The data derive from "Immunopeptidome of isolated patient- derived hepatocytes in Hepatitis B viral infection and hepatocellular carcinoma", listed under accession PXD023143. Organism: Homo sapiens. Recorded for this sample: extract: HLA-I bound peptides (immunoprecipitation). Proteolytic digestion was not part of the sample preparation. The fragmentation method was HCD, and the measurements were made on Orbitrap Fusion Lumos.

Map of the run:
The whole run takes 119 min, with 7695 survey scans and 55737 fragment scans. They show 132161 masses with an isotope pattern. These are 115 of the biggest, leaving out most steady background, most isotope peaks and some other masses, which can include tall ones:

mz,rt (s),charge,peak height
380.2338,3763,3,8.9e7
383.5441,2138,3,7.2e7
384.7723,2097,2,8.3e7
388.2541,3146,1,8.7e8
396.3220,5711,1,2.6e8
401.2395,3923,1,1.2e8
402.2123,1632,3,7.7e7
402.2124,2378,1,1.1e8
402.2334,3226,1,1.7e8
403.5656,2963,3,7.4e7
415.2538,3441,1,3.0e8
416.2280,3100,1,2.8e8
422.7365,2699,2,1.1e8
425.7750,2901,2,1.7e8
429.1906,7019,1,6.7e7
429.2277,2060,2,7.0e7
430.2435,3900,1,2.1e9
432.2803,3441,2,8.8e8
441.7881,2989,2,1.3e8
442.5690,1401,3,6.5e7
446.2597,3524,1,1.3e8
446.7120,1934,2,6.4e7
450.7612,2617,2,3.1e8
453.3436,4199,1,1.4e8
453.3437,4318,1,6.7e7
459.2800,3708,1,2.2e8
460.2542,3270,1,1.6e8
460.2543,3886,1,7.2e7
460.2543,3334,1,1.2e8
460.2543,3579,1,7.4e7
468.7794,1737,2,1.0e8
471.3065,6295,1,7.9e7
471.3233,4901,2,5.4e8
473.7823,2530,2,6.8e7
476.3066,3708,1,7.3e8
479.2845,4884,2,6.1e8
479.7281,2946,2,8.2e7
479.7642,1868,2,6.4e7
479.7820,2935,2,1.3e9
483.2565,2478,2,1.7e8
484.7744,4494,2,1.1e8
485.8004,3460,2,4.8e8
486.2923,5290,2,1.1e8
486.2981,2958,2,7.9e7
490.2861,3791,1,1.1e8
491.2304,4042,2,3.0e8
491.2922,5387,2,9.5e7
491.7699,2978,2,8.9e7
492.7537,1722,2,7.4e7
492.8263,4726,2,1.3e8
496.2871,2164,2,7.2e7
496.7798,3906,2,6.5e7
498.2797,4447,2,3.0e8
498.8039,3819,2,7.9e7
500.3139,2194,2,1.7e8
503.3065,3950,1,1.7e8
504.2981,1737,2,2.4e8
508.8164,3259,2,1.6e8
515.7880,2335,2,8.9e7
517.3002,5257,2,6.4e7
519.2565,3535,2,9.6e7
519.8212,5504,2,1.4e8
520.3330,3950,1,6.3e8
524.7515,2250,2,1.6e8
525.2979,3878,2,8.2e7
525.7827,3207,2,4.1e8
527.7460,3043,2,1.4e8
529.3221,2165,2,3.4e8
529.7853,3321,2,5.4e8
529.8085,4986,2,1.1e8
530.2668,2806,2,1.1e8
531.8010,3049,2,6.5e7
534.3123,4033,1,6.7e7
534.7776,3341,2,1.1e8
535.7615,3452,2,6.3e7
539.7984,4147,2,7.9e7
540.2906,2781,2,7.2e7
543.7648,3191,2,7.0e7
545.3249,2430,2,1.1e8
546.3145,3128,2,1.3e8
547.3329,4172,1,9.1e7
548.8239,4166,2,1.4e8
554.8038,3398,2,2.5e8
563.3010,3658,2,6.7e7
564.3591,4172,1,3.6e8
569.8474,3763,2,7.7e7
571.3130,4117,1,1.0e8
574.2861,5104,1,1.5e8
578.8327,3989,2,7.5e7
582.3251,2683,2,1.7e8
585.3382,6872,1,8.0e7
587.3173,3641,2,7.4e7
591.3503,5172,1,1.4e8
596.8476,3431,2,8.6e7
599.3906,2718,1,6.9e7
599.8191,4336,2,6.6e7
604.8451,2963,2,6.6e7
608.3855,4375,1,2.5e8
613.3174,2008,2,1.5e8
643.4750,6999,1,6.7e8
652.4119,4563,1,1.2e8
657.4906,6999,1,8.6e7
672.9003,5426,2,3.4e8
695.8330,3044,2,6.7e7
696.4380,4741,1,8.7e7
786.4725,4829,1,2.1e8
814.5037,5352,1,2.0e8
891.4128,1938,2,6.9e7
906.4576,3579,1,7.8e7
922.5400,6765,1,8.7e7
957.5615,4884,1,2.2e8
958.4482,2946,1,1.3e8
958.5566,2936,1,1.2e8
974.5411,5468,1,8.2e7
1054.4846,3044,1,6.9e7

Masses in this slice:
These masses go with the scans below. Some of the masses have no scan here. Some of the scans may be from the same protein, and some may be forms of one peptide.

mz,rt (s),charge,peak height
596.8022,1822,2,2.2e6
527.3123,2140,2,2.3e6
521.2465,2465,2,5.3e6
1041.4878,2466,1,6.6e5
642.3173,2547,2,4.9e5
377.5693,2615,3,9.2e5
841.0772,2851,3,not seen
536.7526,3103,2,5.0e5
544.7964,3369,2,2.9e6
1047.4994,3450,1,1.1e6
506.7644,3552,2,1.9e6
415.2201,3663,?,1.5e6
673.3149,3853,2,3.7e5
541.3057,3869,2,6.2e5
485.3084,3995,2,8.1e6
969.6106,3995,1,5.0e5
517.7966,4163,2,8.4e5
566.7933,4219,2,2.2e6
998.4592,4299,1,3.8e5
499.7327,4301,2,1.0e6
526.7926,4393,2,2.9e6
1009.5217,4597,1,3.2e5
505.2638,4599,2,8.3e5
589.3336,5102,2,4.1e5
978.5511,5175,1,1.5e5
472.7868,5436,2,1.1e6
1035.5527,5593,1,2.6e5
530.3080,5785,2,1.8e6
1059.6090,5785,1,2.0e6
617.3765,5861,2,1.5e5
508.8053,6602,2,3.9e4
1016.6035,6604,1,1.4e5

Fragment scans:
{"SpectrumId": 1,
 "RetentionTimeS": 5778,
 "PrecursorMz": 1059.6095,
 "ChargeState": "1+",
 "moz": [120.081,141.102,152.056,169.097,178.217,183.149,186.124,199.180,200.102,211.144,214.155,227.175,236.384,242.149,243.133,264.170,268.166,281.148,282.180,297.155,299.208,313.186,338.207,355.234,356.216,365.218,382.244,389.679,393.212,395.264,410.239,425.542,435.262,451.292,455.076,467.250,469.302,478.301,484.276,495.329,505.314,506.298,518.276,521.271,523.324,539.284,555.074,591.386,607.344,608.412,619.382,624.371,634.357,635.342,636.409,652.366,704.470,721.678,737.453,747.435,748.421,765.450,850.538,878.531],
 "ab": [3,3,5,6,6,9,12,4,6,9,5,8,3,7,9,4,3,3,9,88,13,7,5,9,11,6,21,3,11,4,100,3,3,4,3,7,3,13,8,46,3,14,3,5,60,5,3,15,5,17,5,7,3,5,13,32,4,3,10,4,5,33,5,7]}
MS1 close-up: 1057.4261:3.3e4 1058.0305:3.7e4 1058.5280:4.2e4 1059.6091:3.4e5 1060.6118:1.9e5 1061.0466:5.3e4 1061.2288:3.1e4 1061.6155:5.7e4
Possible peptides:
1) LPAQLLELY | almost certain, 99%
Protein: Raftlin (RFTN1, Q14699)
Fragment matches:
183.149	a2
211.144	b2
282.180	b3
297.155	int. PAQ
313.186	int. AQL
338.207	int. LLE-H2O
355.234	int. QLL
356.216	int. LLE
382.244	a4
393.212	b4-NH3
410.239	b4
469.302	int. LLEL
484.276	int. QLLE
495.329	a5
505.314	b5-H2O
506.298	b5-NH3
523.324	b5
608.412	a6
619.382	b6-NH3
636.409	b6
652.366	int. PAQLLE
737.453	a7
747.435	b7-H2O
748.421	b7-NH3
765.450	b7
850.538	a8
878.531	b8

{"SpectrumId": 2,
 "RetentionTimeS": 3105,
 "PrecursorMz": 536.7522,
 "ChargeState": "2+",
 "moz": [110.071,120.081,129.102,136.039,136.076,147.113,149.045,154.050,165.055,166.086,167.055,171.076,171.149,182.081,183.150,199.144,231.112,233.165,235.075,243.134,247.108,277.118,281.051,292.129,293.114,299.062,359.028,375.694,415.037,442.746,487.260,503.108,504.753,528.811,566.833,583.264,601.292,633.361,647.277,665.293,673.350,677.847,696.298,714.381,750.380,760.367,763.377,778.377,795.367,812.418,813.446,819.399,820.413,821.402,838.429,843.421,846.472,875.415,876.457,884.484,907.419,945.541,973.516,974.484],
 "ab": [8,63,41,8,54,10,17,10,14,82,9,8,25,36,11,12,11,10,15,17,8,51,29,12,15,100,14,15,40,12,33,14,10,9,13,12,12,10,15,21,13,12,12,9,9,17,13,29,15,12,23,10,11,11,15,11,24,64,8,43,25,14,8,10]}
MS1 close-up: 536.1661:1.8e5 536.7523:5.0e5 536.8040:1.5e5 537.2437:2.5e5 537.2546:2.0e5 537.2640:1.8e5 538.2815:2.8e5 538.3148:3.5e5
Possible peptides:
1) SM[+15.9949]QKSSLEF | almost certain, 99%
Protein: XIAP-associated factor 1 (XAF1, Q6GPH4)
Fragment matches:
120.081	imm F
166.086	y1
171.076	b2-CH4SO
235.075	b2
277.118	y2-H2O
504.753	parent-CH4SO^2
601.292	b6-CH4SO
647.277	b6-H2O
665.293	b6
714.381	b7-CH4SO
750.380	a7
760.367	b7-H2O
778.377	b7
820.413	y7-H2O
821.402	y7-NH3
838.429	y7
843.421	b8-CH4SO
907.419	b8

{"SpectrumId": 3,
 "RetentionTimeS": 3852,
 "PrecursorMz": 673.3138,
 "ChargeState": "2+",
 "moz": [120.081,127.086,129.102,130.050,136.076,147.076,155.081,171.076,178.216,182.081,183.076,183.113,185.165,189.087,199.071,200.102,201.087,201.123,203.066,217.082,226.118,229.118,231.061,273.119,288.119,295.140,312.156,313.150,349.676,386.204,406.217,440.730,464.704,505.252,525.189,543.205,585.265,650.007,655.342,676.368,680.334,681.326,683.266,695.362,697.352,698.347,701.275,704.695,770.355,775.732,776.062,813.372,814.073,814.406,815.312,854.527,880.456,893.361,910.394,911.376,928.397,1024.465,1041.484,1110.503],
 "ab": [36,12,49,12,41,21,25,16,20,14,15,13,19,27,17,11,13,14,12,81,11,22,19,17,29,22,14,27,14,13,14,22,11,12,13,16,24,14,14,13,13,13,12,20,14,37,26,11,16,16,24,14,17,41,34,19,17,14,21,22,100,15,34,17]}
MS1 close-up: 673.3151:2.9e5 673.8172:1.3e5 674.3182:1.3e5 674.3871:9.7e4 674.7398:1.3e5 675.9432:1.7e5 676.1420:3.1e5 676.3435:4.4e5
Possible peptides: no confident match

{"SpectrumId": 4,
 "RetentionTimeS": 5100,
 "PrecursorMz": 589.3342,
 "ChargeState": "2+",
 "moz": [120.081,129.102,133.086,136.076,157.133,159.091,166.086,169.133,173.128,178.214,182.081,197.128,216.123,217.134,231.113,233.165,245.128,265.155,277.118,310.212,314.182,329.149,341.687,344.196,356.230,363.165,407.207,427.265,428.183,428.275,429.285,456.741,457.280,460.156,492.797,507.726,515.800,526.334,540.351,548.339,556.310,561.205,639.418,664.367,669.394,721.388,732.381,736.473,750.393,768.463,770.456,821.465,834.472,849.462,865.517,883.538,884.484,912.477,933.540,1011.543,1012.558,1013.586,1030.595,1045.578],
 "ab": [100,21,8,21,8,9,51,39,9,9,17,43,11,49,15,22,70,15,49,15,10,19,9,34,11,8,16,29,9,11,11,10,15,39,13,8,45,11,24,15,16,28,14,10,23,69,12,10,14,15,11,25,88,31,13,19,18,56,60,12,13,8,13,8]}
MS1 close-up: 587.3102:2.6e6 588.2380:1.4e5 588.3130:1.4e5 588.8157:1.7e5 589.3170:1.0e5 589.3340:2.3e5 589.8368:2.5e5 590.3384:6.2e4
Possible peptides:
1) FPVLGGKAIEF | almost certain, 99%
Protein: Tripeptidyl-peptidase 2 (TPP2, P29144)
Fragment matches:
120.081	imm F
166.086	y1
169.133	int. PV-CO
197.128	int. PV
217.134	a2
245.128	b2
277.118	y2-H2O
310.212	int. PVL
314.182	int. GGKA
344.196	b3
356.230	int. LGGK
429.285	a4
457.280	b4
515.800	y10^2
664.367	y6
721.388	y7
770.456	b8
834.472	y8
883.538	b9
933.540	y9
1030.595	y10

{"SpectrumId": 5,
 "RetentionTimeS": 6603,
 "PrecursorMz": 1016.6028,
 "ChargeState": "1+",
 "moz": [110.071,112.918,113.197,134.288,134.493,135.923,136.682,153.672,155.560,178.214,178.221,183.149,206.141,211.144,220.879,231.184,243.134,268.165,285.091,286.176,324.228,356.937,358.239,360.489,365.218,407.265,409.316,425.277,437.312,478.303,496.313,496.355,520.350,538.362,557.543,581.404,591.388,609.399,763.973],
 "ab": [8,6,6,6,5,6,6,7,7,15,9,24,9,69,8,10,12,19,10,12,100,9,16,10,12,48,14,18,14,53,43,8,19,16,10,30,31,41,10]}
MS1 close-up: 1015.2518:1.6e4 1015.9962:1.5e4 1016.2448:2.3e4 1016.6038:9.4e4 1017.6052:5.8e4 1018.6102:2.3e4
Possible peptides:
1) LPLLTAIEF | highly likely, 90%
Protein: Pantetheine hydrolase VNN2 (VNN2, O95498)
Fragment matches:
183.149	a2
211.144	b2
243.134	int. IE
268.165	int. LTA-H2O
286.176	int. LTA
324.228	b3
409.316	a4
425.277	int. PLLT
437.312	b4
496.313	int. PLLTA
520.350	b5-H2O
538.362	b5
581.404	a6
591.388	b6-H2O
609.399	b6

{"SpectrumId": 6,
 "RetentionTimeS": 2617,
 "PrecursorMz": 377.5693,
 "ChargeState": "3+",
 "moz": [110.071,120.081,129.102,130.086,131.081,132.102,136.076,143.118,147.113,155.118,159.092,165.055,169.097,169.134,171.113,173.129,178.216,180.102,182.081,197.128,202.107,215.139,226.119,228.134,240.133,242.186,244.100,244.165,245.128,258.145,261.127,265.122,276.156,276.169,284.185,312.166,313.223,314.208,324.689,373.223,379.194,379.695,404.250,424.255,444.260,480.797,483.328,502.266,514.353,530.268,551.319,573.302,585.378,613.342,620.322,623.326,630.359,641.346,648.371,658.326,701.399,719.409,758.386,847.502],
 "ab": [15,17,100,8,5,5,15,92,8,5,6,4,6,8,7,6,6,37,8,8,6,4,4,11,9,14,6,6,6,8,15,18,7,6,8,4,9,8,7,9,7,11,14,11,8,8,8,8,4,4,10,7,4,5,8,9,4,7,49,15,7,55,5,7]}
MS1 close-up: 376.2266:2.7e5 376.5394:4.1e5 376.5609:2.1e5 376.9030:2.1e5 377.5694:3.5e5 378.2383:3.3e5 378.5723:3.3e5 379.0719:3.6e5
Possible peptides:
1) GILKAPFKEK | almost certain, 99%
Protein: Inositol 1,4,5-trisphosphate-gated calcium channel ITPR2 (ITPR2, Q14571)
Fragment matches:
120.081	imm F
129.102	y1-H2O
130.086	y1-NH3
143.118	a2
147.113	y1
169.097	int. AP
171.113	b2
242.186	int. LK
245.128	int. PF
258.145	y2-H2O
276.156	y2
276.169	int. FK
313.223	int. LKA
324.689	y5^2
373.223	int. PFK
404.250	y3
424.255	y7^2
444.260	int. KAPF
480.797	y8^2
483.328	b5
502.266	int. PFKE
551.319	y4
630.359	y5-H2O
648.371	y5
701.399	y6-H2O
719.409	y6
847.502	y7

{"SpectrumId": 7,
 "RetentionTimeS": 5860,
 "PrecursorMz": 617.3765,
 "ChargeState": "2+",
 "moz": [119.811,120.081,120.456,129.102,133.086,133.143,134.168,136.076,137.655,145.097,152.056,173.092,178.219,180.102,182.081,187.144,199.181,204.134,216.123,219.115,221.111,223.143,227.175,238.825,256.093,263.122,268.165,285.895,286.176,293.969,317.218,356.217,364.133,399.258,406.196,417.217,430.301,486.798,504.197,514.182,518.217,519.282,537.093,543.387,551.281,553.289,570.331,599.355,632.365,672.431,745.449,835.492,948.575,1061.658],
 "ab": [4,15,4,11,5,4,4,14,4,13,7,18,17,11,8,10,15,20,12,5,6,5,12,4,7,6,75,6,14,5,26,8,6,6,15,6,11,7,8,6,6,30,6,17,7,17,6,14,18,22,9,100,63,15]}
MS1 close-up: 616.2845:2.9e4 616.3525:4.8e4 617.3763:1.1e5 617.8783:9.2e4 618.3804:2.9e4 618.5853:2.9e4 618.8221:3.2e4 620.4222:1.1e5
Possible peptides:
1) ATILYEILLGK | almost certain, 99%
Protein: M1-specific T cell receptor beta chain (TRB, P0DSE2) (or a close relative)
Fragment matches:
129.102	y1-H2O
136.076	imm Y
145.097	a2
173.092	b2
199.181	int. IL-CO
204.134	y2
227.175	int. IL
268.165	b3-H2O
286.176	b3
317.218	y3
356.217	int. EIL
399.258	b4
406.196	int. LYE
430.301	y4
519.282	int. ILYE
543.387	y5
672.431	y6
835.492	y7
948.575	y8
1061.658	y9

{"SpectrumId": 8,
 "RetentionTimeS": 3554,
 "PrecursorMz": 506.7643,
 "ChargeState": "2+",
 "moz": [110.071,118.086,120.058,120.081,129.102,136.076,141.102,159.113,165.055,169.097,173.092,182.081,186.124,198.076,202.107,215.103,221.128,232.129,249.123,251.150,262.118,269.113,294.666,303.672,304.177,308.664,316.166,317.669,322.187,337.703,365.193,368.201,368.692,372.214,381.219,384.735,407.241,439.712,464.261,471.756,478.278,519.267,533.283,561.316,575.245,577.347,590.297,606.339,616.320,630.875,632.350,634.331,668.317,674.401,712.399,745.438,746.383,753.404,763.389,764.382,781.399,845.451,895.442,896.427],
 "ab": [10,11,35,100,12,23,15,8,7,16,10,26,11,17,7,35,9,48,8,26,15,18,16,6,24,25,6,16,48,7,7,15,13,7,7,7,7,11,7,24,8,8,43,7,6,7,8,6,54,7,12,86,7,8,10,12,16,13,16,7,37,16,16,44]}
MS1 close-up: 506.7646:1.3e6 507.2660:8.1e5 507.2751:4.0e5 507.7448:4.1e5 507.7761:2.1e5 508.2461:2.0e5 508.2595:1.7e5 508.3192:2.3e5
Possible peptides:
1) HLAPNTFNV | almost certain, 99%
Protein: T-box transcription factor TBX15 (TBX15, Q96SF7)
Fragment matches:
110.071	imm H
118.086	y1
120.081	imm F
215.103	y2-NH3
221.128	int. TF-CO
232.129	y2
249.123	int. TF
251.150	b2
262.118	int. FN
304.177	b3-H2O
308.664	b6-H2O^2
317.669	b6^2
322.187	b3
439.712	b8-NH3^2
533.283	b5
606.339	a6
616.320	b6-H2O
634.331	b6
753.404	a7
763.389	b7-H2O
781.399	b7
895.442	b8
Probable co-eluting peptide: APVGGHILSY (2+, m/z 507.27): b2 169.097, y1 182.081, y2 269.113, b6 519.267, b7 632.350, b8 745.438, y7 746.383, y8 845.451

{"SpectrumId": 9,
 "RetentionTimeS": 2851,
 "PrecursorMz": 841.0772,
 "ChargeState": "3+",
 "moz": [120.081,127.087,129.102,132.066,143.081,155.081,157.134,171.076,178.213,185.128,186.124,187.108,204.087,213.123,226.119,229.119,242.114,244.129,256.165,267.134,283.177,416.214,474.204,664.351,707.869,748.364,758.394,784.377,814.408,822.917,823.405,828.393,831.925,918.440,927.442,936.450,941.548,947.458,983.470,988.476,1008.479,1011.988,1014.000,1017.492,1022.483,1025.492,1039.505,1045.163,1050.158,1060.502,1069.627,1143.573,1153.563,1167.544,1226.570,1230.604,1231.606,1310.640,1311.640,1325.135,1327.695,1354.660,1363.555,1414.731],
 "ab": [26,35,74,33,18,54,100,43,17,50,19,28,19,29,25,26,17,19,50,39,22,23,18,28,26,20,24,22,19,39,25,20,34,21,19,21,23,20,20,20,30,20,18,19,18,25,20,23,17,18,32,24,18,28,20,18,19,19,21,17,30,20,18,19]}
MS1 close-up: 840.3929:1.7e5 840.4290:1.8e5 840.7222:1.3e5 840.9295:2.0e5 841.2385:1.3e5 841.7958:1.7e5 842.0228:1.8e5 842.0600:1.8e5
Possible peptides: not identified

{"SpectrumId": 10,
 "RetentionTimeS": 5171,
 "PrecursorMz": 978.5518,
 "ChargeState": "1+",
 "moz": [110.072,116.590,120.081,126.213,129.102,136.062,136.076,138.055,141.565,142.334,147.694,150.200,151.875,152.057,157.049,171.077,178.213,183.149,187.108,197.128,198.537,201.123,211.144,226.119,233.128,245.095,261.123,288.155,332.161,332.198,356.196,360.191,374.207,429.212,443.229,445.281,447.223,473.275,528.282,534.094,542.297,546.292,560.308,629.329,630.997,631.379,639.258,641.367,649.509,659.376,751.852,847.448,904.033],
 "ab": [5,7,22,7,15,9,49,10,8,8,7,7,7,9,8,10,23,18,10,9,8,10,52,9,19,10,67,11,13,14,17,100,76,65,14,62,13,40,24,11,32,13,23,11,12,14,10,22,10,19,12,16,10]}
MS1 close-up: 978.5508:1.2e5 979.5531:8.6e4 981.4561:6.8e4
Possible peptides:
1) LPYVSVTSL | almost certain, 98%
Protein: Sorting nexin-17 (SNX17, Q15036)
Fragment matches:
136.076	imm Y
183.149	a2
201.123	y2-H2O
211.144	b2
288.155	int. SVT
360.191	int. PYV
374.207	b3
445.281	a4
447.223	int. PYVS
473.275	b4
542.297	b5-H2O
546.292	int. PYVSV
560.308	b5
631.379	a6
641.367	b6-H2O
659.376	b6
847.448	b8

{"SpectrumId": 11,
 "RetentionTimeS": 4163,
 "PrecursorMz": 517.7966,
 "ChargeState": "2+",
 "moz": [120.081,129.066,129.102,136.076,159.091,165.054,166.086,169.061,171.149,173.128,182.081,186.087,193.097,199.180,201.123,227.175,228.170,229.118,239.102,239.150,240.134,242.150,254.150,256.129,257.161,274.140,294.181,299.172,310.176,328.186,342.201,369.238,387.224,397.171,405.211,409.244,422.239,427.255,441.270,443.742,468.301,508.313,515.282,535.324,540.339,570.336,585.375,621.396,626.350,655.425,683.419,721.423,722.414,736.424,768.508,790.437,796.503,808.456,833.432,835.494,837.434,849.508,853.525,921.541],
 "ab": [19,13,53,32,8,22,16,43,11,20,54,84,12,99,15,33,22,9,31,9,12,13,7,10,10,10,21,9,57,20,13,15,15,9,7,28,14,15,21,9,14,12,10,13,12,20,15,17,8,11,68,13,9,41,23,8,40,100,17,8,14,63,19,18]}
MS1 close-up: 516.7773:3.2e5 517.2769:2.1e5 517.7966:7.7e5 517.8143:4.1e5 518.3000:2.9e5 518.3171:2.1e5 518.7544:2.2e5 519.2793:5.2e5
Possible peptides:
1) GQLDLVVKY | almost certain, 99%
Protein: PWWP domain-containing DNA repair factor 3A (PWWP3A, Q2TAK8)
Fragment matches:
136.076	imm Y
169.061	b2-NH3
182.081	y1
186.087	b2
299.172	b3
310.176	y2
328.186	int. DLV
342.201	int. LDL
397.171	b4-NH3
409.244	y3
427.255	int. DLVV
441.270	int. LDLV
508.313	y4
621.396	y5
626.350	b6
736.424	y6
849.508	y7

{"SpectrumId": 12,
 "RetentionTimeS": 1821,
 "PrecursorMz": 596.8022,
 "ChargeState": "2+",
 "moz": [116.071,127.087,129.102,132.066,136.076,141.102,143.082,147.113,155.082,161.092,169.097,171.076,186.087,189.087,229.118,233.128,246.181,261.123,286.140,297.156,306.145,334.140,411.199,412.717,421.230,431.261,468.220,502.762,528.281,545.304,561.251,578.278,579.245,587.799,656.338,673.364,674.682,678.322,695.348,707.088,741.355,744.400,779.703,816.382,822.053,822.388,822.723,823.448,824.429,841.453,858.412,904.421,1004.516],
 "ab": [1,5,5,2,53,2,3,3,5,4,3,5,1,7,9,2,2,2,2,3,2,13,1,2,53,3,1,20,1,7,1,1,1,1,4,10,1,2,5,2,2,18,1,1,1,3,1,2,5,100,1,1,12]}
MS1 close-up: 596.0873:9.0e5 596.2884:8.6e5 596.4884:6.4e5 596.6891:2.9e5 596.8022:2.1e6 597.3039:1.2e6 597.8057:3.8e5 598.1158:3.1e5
Possible peptides:
1) STYPAQNGQVK | almost certain, 99%
Protein: Receptor-type tyrosine-protein phosphatase C (PTPRC, P08575)
Fragment matches:
129.102	y1-H2O
136.076	imm Y
141.102	int. PA-CO
147.113	y1
161.092	a2
169.097	int. PA
171.076	b2-H2O
186.087	int. GQ
189.087	b2
233.128	int. YP-CO
246.181	y2
261.123	int. YP
297.156	int. PAQ
334.140	b3-H2O
411.199	int. PAQN
412.717	y8-NH3^2
421.230	y8^2
431.261	y4
468.220	int. PAQNG
502.762	y9^2
528.281	y5-NH3
545.304	y5
587.799	parent-H2O^2
656.338	y6-NH3
673.364	y6
744.400	y7
824.429	y8-NH3
841.453	y8
1004.516	y9

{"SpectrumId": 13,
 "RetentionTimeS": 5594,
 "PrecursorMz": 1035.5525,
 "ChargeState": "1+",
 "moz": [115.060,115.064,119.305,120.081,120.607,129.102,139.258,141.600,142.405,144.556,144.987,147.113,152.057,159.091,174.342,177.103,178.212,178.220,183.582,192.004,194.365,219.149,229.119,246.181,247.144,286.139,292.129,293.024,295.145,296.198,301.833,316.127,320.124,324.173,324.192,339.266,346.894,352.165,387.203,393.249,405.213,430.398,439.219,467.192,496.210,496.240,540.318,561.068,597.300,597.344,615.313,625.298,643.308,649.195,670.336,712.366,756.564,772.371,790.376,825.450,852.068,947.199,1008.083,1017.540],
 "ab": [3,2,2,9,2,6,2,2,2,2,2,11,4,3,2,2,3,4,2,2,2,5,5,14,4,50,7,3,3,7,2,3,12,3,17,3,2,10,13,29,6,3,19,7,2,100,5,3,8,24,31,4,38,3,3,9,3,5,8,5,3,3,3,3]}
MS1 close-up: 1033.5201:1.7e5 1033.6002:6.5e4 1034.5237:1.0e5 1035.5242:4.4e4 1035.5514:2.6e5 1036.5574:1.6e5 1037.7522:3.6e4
Possible peptides:
1) [-17.0265]-QVIDGFFVK | almost certain, 99%
Protein: Structure-specific endonuclease subunit MUS81 (MUS81, Q96NY9)
Fragment matches:
120.081	imm F
129.102	y1-H2O
147.113	y1
219.149	int. FV-CO
229.119	int. ID
246.181	y2
247.144	int. FV
286.139	int. IDG
295.145	int. FF
296.198	a3
320.124	int. DGF
324.192	b3
352.165	int. GFF
393.249	y3
439.219	b4
467.192	int. DGFF
496.240	b5
540.318	y4
597.344	y5
615.313	a6
625.298	b6-H2O
643.308	b6
712.366	y6
772.371	b7-H2O
790.376	b7
825.450	y7
1017.540	parent-H2O

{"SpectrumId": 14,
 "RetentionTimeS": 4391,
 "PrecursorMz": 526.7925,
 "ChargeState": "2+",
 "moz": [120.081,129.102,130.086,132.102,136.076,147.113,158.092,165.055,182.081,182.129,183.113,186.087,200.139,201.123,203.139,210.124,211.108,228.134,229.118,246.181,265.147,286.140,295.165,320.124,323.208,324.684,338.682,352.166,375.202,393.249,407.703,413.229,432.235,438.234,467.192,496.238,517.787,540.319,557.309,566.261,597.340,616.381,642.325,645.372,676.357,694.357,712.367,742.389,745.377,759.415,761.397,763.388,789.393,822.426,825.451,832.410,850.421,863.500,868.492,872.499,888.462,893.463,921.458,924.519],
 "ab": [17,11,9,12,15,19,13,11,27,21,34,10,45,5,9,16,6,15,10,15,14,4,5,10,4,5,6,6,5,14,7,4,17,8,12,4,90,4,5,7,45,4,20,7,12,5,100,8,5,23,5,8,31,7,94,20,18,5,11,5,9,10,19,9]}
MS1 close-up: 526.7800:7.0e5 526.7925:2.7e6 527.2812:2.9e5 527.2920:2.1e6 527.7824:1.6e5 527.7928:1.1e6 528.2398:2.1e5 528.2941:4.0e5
Against scan 13, the neutral mass is about 17.03 Da heavier. Shared peaks include that scan's y1, y2, y3, y4, y5, y6 and y7.
Possible peptides:
1) QVIDGFFVK | almost certain, 99%
Protein: Structure-specific endonuclease subunit MUS81 (MUS81, Q96NY9)
Fragment matches:
120.081	imm F
129.102	y1-H2O
130.086	y1-NH3
147.113	y1
200.139	a2
201.123	int. ID-CO
210.124	b2-H2O
211.108	b2-NH3
228.134	b2
229.118	int. ID
246.181	y2
286.140	int. IDG
320.124	int. DGF
323.208	b3-H2O
352.166	int. GFF
393.249	y3
413.229	y7^2
438.234	b4-H2O
467.192	int. DGFF
496.238	b5-NH3
517.787	parent-H2O^2
540.319	y4
597.340	y5
642.325	b6-H2O
694.357	y6-H2O
712.367	y6
789.393	b7-H2O
825.451	y7
888.462	b8-H2O
924.519	y8
Probable co-eluting peptide: RQFPFSSAL (2+, m/z 526.78): y1 132.102, y2 203.139, b3 432.235, b5 676.357, b6 763.388, b7 850.421, b8 921.458

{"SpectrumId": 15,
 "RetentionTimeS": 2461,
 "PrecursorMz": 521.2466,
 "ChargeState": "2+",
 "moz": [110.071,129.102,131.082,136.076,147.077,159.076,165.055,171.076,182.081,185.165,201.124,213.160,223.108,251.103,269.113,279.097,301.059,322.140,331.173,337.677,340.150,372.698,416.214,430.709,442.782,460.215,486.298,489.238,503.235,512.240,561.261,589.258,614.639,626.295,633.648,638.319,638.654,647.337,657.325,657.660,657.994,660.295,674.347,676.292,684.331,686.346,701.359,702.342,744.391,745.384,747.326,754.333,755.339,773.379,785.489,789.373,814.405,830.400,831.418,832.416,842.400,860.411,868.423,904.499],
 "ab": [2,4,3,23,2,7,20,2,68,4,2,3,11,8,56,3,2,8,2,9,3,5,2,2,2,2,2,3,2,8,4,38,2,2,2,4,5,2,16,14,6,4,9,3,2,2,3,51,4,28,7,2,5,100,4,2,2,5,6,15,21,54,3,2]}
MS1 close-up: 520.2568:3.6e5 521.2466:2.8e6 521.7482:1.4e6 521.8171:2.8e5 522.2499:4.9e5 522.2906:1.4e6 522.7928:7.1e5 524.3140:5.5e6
Possible peptides:
1) GAAASVSASASY | highly likely, 90%
2) SSREEIASY | less likely, 5%
Protein: Titin (TTN, Q8WZ42)
Fragment matches (top candidate):
131.082	int. AS-CO
136.076	imm Y
159.076	int. AS
182.081	y1
251.103	y2-H2O
269.113	y2
322.140	y3-H2O
340.150	y3
512.240	parent-H2O^2
674.347	a9
702.342	b9
745.384	a10
773.379	b10
832.416	a11
860.411	b11

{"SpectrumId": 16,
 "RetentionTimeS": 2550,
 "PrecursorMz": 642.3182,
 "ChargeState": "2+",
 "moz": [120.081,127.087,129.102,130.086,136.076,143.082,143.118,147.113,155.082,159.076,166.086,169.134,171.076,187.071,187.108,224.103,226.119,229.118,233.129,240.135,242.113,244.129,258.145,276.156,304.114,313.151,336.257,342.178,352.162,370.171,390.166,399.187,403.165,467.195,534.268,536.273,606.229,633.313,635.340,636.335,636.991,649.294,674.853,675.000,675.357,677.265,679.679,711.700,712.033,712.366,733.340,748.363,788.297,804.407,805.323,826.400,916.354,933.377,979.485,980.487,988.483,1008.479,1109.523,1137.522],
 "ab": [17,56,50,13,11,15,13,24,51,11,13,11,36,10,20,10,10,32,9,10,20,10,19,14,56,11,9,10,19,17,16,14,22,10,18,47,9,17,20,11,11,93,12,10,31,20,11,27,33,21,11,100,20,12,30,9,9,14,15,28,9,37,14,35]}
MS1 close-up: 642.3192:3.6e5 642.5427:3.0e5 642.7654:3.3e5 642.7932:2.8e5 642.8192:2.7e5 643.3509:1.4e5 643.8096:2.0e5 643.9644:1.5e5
Possible peptides:
1) RVYDDVPYEK | almost certain, 99%
Protein: Actin filament-associated protein 1-like 1 (AFAP1L1, Q8TED9)
Fragment matches:
129.102	y1-H2O
130.086	y1-NH3
136.076	imm Y
147.113	y1
258.145	y2-H2O
276.156	y2
390.166	int. PYE
534.268	b4
536.273	y4
633.313	parent-H2O^2
635.340	y5
649.294	b5
733.340	y6-NH3
748.363	b6
980.487	a8
1008.479	b8
1109.523	y9-H2O
1137.522	b9

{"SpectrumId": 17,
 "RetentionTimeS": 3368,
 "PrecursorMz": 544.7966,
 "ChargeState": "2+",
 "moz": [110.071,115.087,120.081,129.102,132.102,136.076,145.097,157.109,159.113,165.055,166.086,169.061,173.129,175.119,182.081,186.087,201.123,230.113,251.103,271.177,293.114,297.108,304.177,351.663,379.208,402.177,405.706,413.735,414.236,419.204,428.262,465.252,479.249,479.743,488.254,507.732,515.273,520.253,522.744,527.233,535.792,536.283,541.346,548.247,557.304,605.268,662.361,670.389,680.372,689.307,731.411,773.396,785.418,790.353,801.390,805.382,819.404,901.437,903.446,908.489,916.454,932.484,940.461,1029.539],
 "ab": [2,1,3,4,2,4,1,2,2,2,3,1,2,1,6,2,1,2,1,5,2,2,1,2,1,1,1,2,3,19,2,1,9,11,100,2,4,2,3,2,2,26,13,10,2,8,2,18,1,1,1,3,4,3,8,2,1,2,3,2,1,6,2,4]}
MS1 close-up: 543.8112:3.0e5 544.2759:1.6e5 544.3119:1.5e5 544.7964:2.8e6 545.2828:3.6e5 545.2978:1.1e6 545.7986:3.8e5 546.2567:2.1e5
Possible peptides:
1) RFDEGPVRL | almost certain, 99%
Protein: Phosphatidylinositol N-acetylglucosaminyltransferase subunit Q (PIGQ, Q9BRB3)
Fragment matches:
120.081	imm F
132.102	y1
271.177	y5^2
304.177	b2
351.663	b6^2
402.177	b3-NH3
419.204	b3
479.249	b8^2
520.253	a4
535.792	parent-H2O^2
536.283	parent-NH3^2
541.346	y5
548.247	b4
605.268	b5
670.389	y6
773.396	a7
785.418	y7
801.390	b7
932.484	y8
940.461	b8-NH3

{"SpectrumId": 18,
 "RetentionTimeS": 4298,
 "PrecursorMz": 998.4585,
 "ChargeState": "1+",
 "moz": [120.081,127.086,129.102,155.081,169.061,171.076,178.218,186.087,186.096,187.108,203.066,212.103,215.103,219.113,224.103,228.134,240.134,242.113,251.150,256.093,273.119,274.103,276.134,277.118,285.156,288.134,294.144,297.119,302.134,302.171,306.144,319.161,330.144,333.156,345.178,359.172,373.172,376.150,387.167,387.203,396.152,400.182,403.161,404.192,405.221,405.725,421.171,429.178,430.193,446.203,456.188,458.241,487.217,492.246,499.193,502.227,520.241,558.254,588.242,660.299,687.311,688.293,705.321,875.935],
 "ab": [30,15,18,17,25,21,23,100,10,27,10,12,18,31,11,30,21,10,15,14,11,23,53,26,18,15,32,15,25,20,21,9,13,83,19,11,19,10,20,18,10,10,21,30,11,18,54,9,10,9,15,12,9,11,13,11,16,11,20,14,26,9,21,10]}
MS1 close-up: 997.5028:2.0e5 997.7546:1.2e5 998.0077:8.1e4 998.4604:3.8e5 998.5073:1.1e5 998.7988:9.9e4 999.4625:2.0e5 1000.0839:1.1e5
Possible peptides:
1) GQFASDVQF | almost certain, 99%
Protein: Ras association domain-containing protein 7 (RASSF7, Q02833)
Fragment matches:
120.081	imm F
186.087	b2
256.093	int. ASD-H2O
274.103	int. ASD
276.134	y2-H2O
288.134	int. FAS-H2O
294.144	y2
302.134	int. SDV
306.144	int. FAS
333.156	b3
373.172	int. ASDV
387.167	b4-NH3
404.192	b4
421.171	int. FASD
430.193	int. SDVQ
588.242	b6-H2O
687.311	b7-H2O
688.293	b7-NH3
705.321	b7

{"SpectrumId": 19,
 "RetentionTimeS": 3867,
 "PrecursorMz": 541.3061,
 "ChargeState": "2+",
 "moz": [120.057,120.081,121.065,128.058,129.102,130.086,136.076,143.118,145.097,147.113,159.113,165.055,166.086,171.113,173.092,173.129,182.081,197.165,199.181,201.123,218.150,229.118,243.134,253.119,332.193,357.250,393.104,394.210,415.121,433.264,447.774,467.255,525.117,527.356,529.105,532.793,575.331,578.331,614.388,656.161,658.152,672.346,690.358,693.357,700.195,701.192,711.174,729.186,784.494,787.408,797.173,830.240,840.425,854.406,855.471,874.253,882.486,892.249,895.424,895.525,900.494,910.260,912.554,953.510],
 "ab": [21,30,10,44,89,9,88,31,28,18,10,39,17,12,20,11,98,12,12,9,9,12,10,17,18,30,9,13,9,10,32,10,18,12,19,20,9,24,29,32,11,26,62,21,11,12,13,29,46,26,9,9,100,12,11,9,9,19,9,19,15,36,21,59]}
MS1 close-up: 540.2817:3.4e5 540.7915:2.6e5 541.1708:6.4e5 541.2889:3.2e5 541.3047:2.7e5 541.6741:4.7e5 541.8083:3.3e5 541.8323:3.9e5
Possible peptides:
1) KLFDFVNAK | almost certain, 99%
Protein: FACT complex subunit SSRP1 (SSRP1, Q08945)
Fragment matches:
120.081	imm F
129.102	y1-H2O
130.086	y1-NH3
147.113	y1
201.123	y2-NH3
218.150	y2
332.193	y3
532.793	parent-NH3^2
578.331	y5
693.357	y6
840.425	y7
953.510	y8
Probable co-eluting peptide: AVQGISGLPLK (2+, m/z 541.83): b2 171.113, y3 357.250, y5 527.356, y6 614.388, y8 784.494, y9 912.554

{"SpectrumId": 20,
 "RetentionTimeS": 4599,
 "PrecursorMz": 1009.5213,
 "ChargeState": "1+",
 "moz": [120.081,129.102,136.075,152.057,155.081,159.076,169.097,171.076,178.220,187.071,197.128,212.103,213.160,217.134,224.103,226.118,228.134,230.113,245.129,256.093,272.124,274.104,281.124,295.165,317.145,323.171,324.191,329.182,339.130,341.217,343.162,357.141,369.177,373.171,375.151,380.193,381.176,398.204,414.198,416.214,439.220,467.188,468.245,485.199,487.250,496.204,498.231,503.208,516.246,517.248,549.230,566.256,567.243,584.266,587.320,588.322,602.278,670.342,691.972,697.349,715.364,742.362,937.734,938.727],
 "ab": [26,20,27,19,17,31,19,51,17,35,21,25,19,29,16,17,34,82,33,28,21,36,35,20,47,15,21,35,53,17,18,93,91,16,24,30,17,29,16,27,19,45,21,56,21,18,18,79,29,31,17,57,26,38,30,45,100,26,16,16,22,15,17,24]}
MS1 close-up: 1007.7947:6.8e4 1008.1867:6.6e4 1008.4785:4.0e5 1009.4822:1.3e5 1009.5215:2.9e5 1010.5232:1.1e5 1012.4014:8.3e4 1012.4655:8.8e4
Possible peptides:
1) DASTQVLLY | almost certain, 99%
Protein: Tyrosine-protein kinase JAK3 (JAK3, P52333)
Fragment matches:
136.075	imm Y
159.076	a2
187.071	b2
274.104	b3
295.165	y2
317.145	int. STQ
329.182	int. TQV
341.217	int. QVL
357.141	b4-H2O
375.151	b4
416.214	int. STQV
485.199	b5-H2O
503.208	b5
584.266	b6-H2O
602.278	b6
697.349	b7-H2O
715.364	b7

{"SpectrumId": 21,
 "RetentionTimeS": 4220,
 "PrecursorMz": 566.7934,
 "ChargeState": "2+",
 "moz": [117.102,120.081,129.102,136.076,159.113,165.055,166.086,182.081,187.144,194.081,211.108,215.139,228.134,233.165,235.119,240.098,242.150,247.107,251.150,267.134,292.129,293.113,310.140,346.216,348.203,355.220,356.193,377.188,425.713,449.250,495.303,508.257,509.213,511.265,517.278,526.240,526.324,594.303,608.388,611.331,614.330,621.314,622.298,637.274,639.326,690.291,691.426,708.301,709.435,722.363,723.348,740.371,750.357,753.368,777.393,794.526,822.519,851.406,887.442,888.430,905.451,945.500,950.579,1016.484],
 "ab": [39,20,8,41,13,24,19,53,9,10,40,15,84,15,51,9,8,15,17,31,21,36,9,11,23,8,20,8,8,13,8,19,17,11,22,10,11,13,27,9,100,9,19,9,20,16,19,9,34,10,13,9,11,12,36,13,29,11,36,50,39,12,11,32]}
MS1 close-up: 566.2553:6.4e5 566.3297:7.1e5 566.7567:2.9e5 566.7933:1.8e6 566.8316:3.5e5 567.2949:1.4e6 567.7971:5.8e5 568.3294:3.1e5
Possible peptides:
1) VQQYPHITF | almost certain, 99%
Protein: F-box/LRR-repeat protein 17 (FBXL17, Q9UF56)
Fragment matches:
120.081	imm F
136.076	imm Y
166.086	y1
187.144	int. IT-CO
211.108	b2-NH3
215.139	int. IT
228.134	b2
235.119	int. PH
251.150	int. HI
267.134	y2
292.129	int. QY
348.203	int. PHI
356.193	b3
377.188	b6^2
449.250	int. PHIT
508.257	y8-H2O^2
511.265	int. YPHI
517.278	y4
526.240	int. QYPH
614.330	y5
753.368	b6
777.393	y6
887.442	y7-H2O
888.430	y7-NH3
905.451	y7
1016.484	y8-NH3
Probable co-eluting peptide: RQPLITLQY (2+, m/z 566.33): y1 182.081, y2 310.140, b4 495.303, b5 608.388, b6 709.435, b7 822.519, b8 950.579

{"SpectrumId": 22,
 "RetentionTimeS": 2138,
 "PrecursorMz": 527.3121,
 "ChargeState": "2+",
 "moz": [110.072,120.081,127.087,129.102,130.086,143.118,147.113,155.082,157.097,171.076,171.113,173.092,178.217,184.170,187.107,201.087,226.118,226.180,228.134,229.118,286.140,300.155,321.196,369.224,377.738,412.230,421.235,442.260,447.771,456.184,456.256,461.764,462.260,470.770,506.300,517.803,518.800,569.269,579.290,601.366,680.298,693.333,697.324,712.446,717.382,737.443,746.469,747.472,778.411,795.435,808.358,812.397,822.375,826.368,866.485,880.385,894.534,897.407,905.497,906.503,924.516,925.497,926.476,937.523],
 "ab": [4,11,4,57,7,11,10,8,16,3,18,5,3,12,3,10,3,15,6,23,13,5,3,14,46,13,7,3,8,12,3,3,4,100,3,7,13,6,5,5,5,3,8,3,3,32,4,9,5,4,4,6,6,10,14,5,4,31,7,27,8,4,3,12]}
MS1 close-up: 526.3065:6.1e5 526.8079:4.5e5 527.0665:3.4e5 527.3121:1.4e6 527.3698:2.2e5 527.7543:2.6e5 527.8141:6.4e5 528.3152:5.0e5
Possible peptides: no peptide assigned

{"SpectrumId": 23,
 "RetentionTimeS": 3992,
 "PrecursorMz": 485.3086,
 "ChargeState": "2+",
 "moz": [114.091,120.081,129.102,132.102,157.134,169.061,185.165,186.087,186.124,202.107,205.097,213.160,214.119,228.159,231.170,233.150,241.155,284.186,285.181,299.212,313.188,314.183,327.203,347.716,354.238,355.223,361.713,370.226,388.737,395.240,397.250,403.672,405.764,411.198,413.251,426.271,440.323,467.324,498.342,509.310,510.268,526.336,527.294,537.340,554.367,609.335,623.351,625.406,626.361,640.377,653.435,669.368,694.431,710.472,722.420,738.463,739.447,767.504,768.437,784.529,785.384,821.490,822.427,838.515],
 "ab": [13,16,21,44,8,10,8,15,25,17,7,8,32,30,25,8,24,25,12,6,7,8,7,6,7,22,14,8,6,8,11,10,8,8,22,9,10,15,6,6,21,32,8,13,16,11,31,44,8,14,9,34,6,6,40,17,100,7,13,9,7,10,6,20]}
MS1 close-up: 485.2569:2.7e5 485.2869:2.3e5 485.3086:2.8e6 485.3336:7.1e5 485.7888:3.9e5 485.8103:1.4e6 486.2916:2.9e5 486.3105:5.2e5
Possible peptides:
1) GQKVLVNVL | almost certain, 99%
Protein: Sorting nexin-17 (SNX17, Q15036)
Fragment matches:
114.091	y1-H2O
132.102	y1
169.061	b2-NH3
186.087	b2
186.124	int. VN-CO
213.160	y2-H2O
214.119	int. VN
231.170	y2
313.188	int. VNV
314.183	b3
327.203	y3-H2O
361.713	b7-NH3^2
370.226	b7^2
395.240	b4-H2O
413.251	b4
426.271	y4-H2O
440.323	int. KVLV
498.342	a5
509.310	b5-NH3
526.336	b5
625.406	b6
722.420	b7-NH3
739.447	b7
767.504	y7-NH3
784.529	y7
821.490	b8-NH3
838.515	b8

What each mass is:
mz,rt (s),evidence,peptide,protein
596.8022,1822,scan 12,STYPAQNGQVK,PTPRC
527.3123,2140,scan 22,unassigned,-
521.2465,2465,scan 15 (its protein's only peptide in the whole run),GAAASVSASASY,TTN (rests on one peptide)
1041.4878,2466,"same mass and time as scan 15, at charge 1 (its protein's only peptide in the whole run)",GAAASVSASASY,TTN (rests on one peptide)
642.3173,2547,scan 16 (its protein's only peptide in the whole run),RVYDDVPYEK,AFAP1L1 (rests on one peptide)
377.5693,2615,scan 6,GILKAPFKEK,ITPR2
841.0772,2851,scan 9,unassigned,-
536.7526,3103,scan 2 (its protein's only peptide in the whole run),SM[+15.9949]QKSSLEF,XAF1 (rests on one peptide)
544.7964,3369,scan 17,RFDEGPVRL,PIGQ
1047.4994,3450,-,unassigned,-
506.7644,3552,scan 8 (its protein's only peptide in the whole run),HLAPNTFNV,TBX15 (rests on one peptide)
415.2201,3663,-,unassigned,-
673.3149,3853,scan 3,unassigned,-
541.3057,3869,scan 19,KLFDFVNAK,SSRP1
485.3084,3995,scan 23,GQKVLVNVL,SNX17
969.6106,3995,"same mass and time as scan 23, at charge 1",GQKVLVNVL,SNX17
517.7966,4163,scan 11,GQLDLVVKY,PWWP3A
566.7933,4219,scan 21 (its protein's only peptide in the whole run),VQQYPHITF,FBXL17 (rests on one peptide)
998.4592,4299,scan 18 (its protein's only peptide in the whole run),GQFASDVQF,RASSF7 (rests on one peptide)
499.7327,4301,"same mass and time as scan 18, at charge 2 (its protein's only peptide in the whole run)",GQFASDVQF,RASSF7 (rests on one peptide)
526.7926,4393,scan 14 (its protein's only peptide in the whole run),QVIDGFFVK,MUS81 (rests on one peptide)
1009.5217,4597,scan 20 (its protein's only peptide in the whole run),DASTQVLLY,JAK3 (rests on one peptide)
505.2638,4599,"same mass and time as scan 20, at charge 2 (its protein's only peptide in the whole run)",DASTQVLLY,JAK3 (rests on one peptide)
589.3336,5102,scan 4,FPVLGGKAIEF,TPP2
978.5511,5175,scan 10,LPYVSVTSL,SNX17
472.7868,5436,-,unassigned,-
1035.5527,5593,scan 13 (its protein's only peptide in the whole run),[-17.0265]-QVIDGFFVK,MUS81 (rests on one peptide)
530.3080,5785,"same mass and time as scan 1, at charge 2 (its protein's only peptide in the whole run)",LPAQLLELY,RFTN1 (rests on one peptide)
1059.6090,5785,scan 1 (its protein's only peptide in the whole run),LPAQLLELY,RFTN1 (rests on one peptide)
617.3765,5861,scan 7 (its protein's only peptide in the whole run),ATILYEILLGK,TRB (or a close relative) (rests on one peptide)
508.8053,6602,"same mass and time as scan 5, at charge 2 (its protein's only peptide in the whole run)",LPLLTAIEF,VNN2 (rests on one peptide)
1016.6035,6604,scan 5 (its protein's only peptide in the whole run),LPLLTAIEF,VNN2 (rests on one peptide)

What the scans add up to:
- Scans 10 and 23: 2 peptides of Sorting nexin-17 (SNX17, Q15036). These scans cover residues 126-134 and 184-192 of its 470 residues.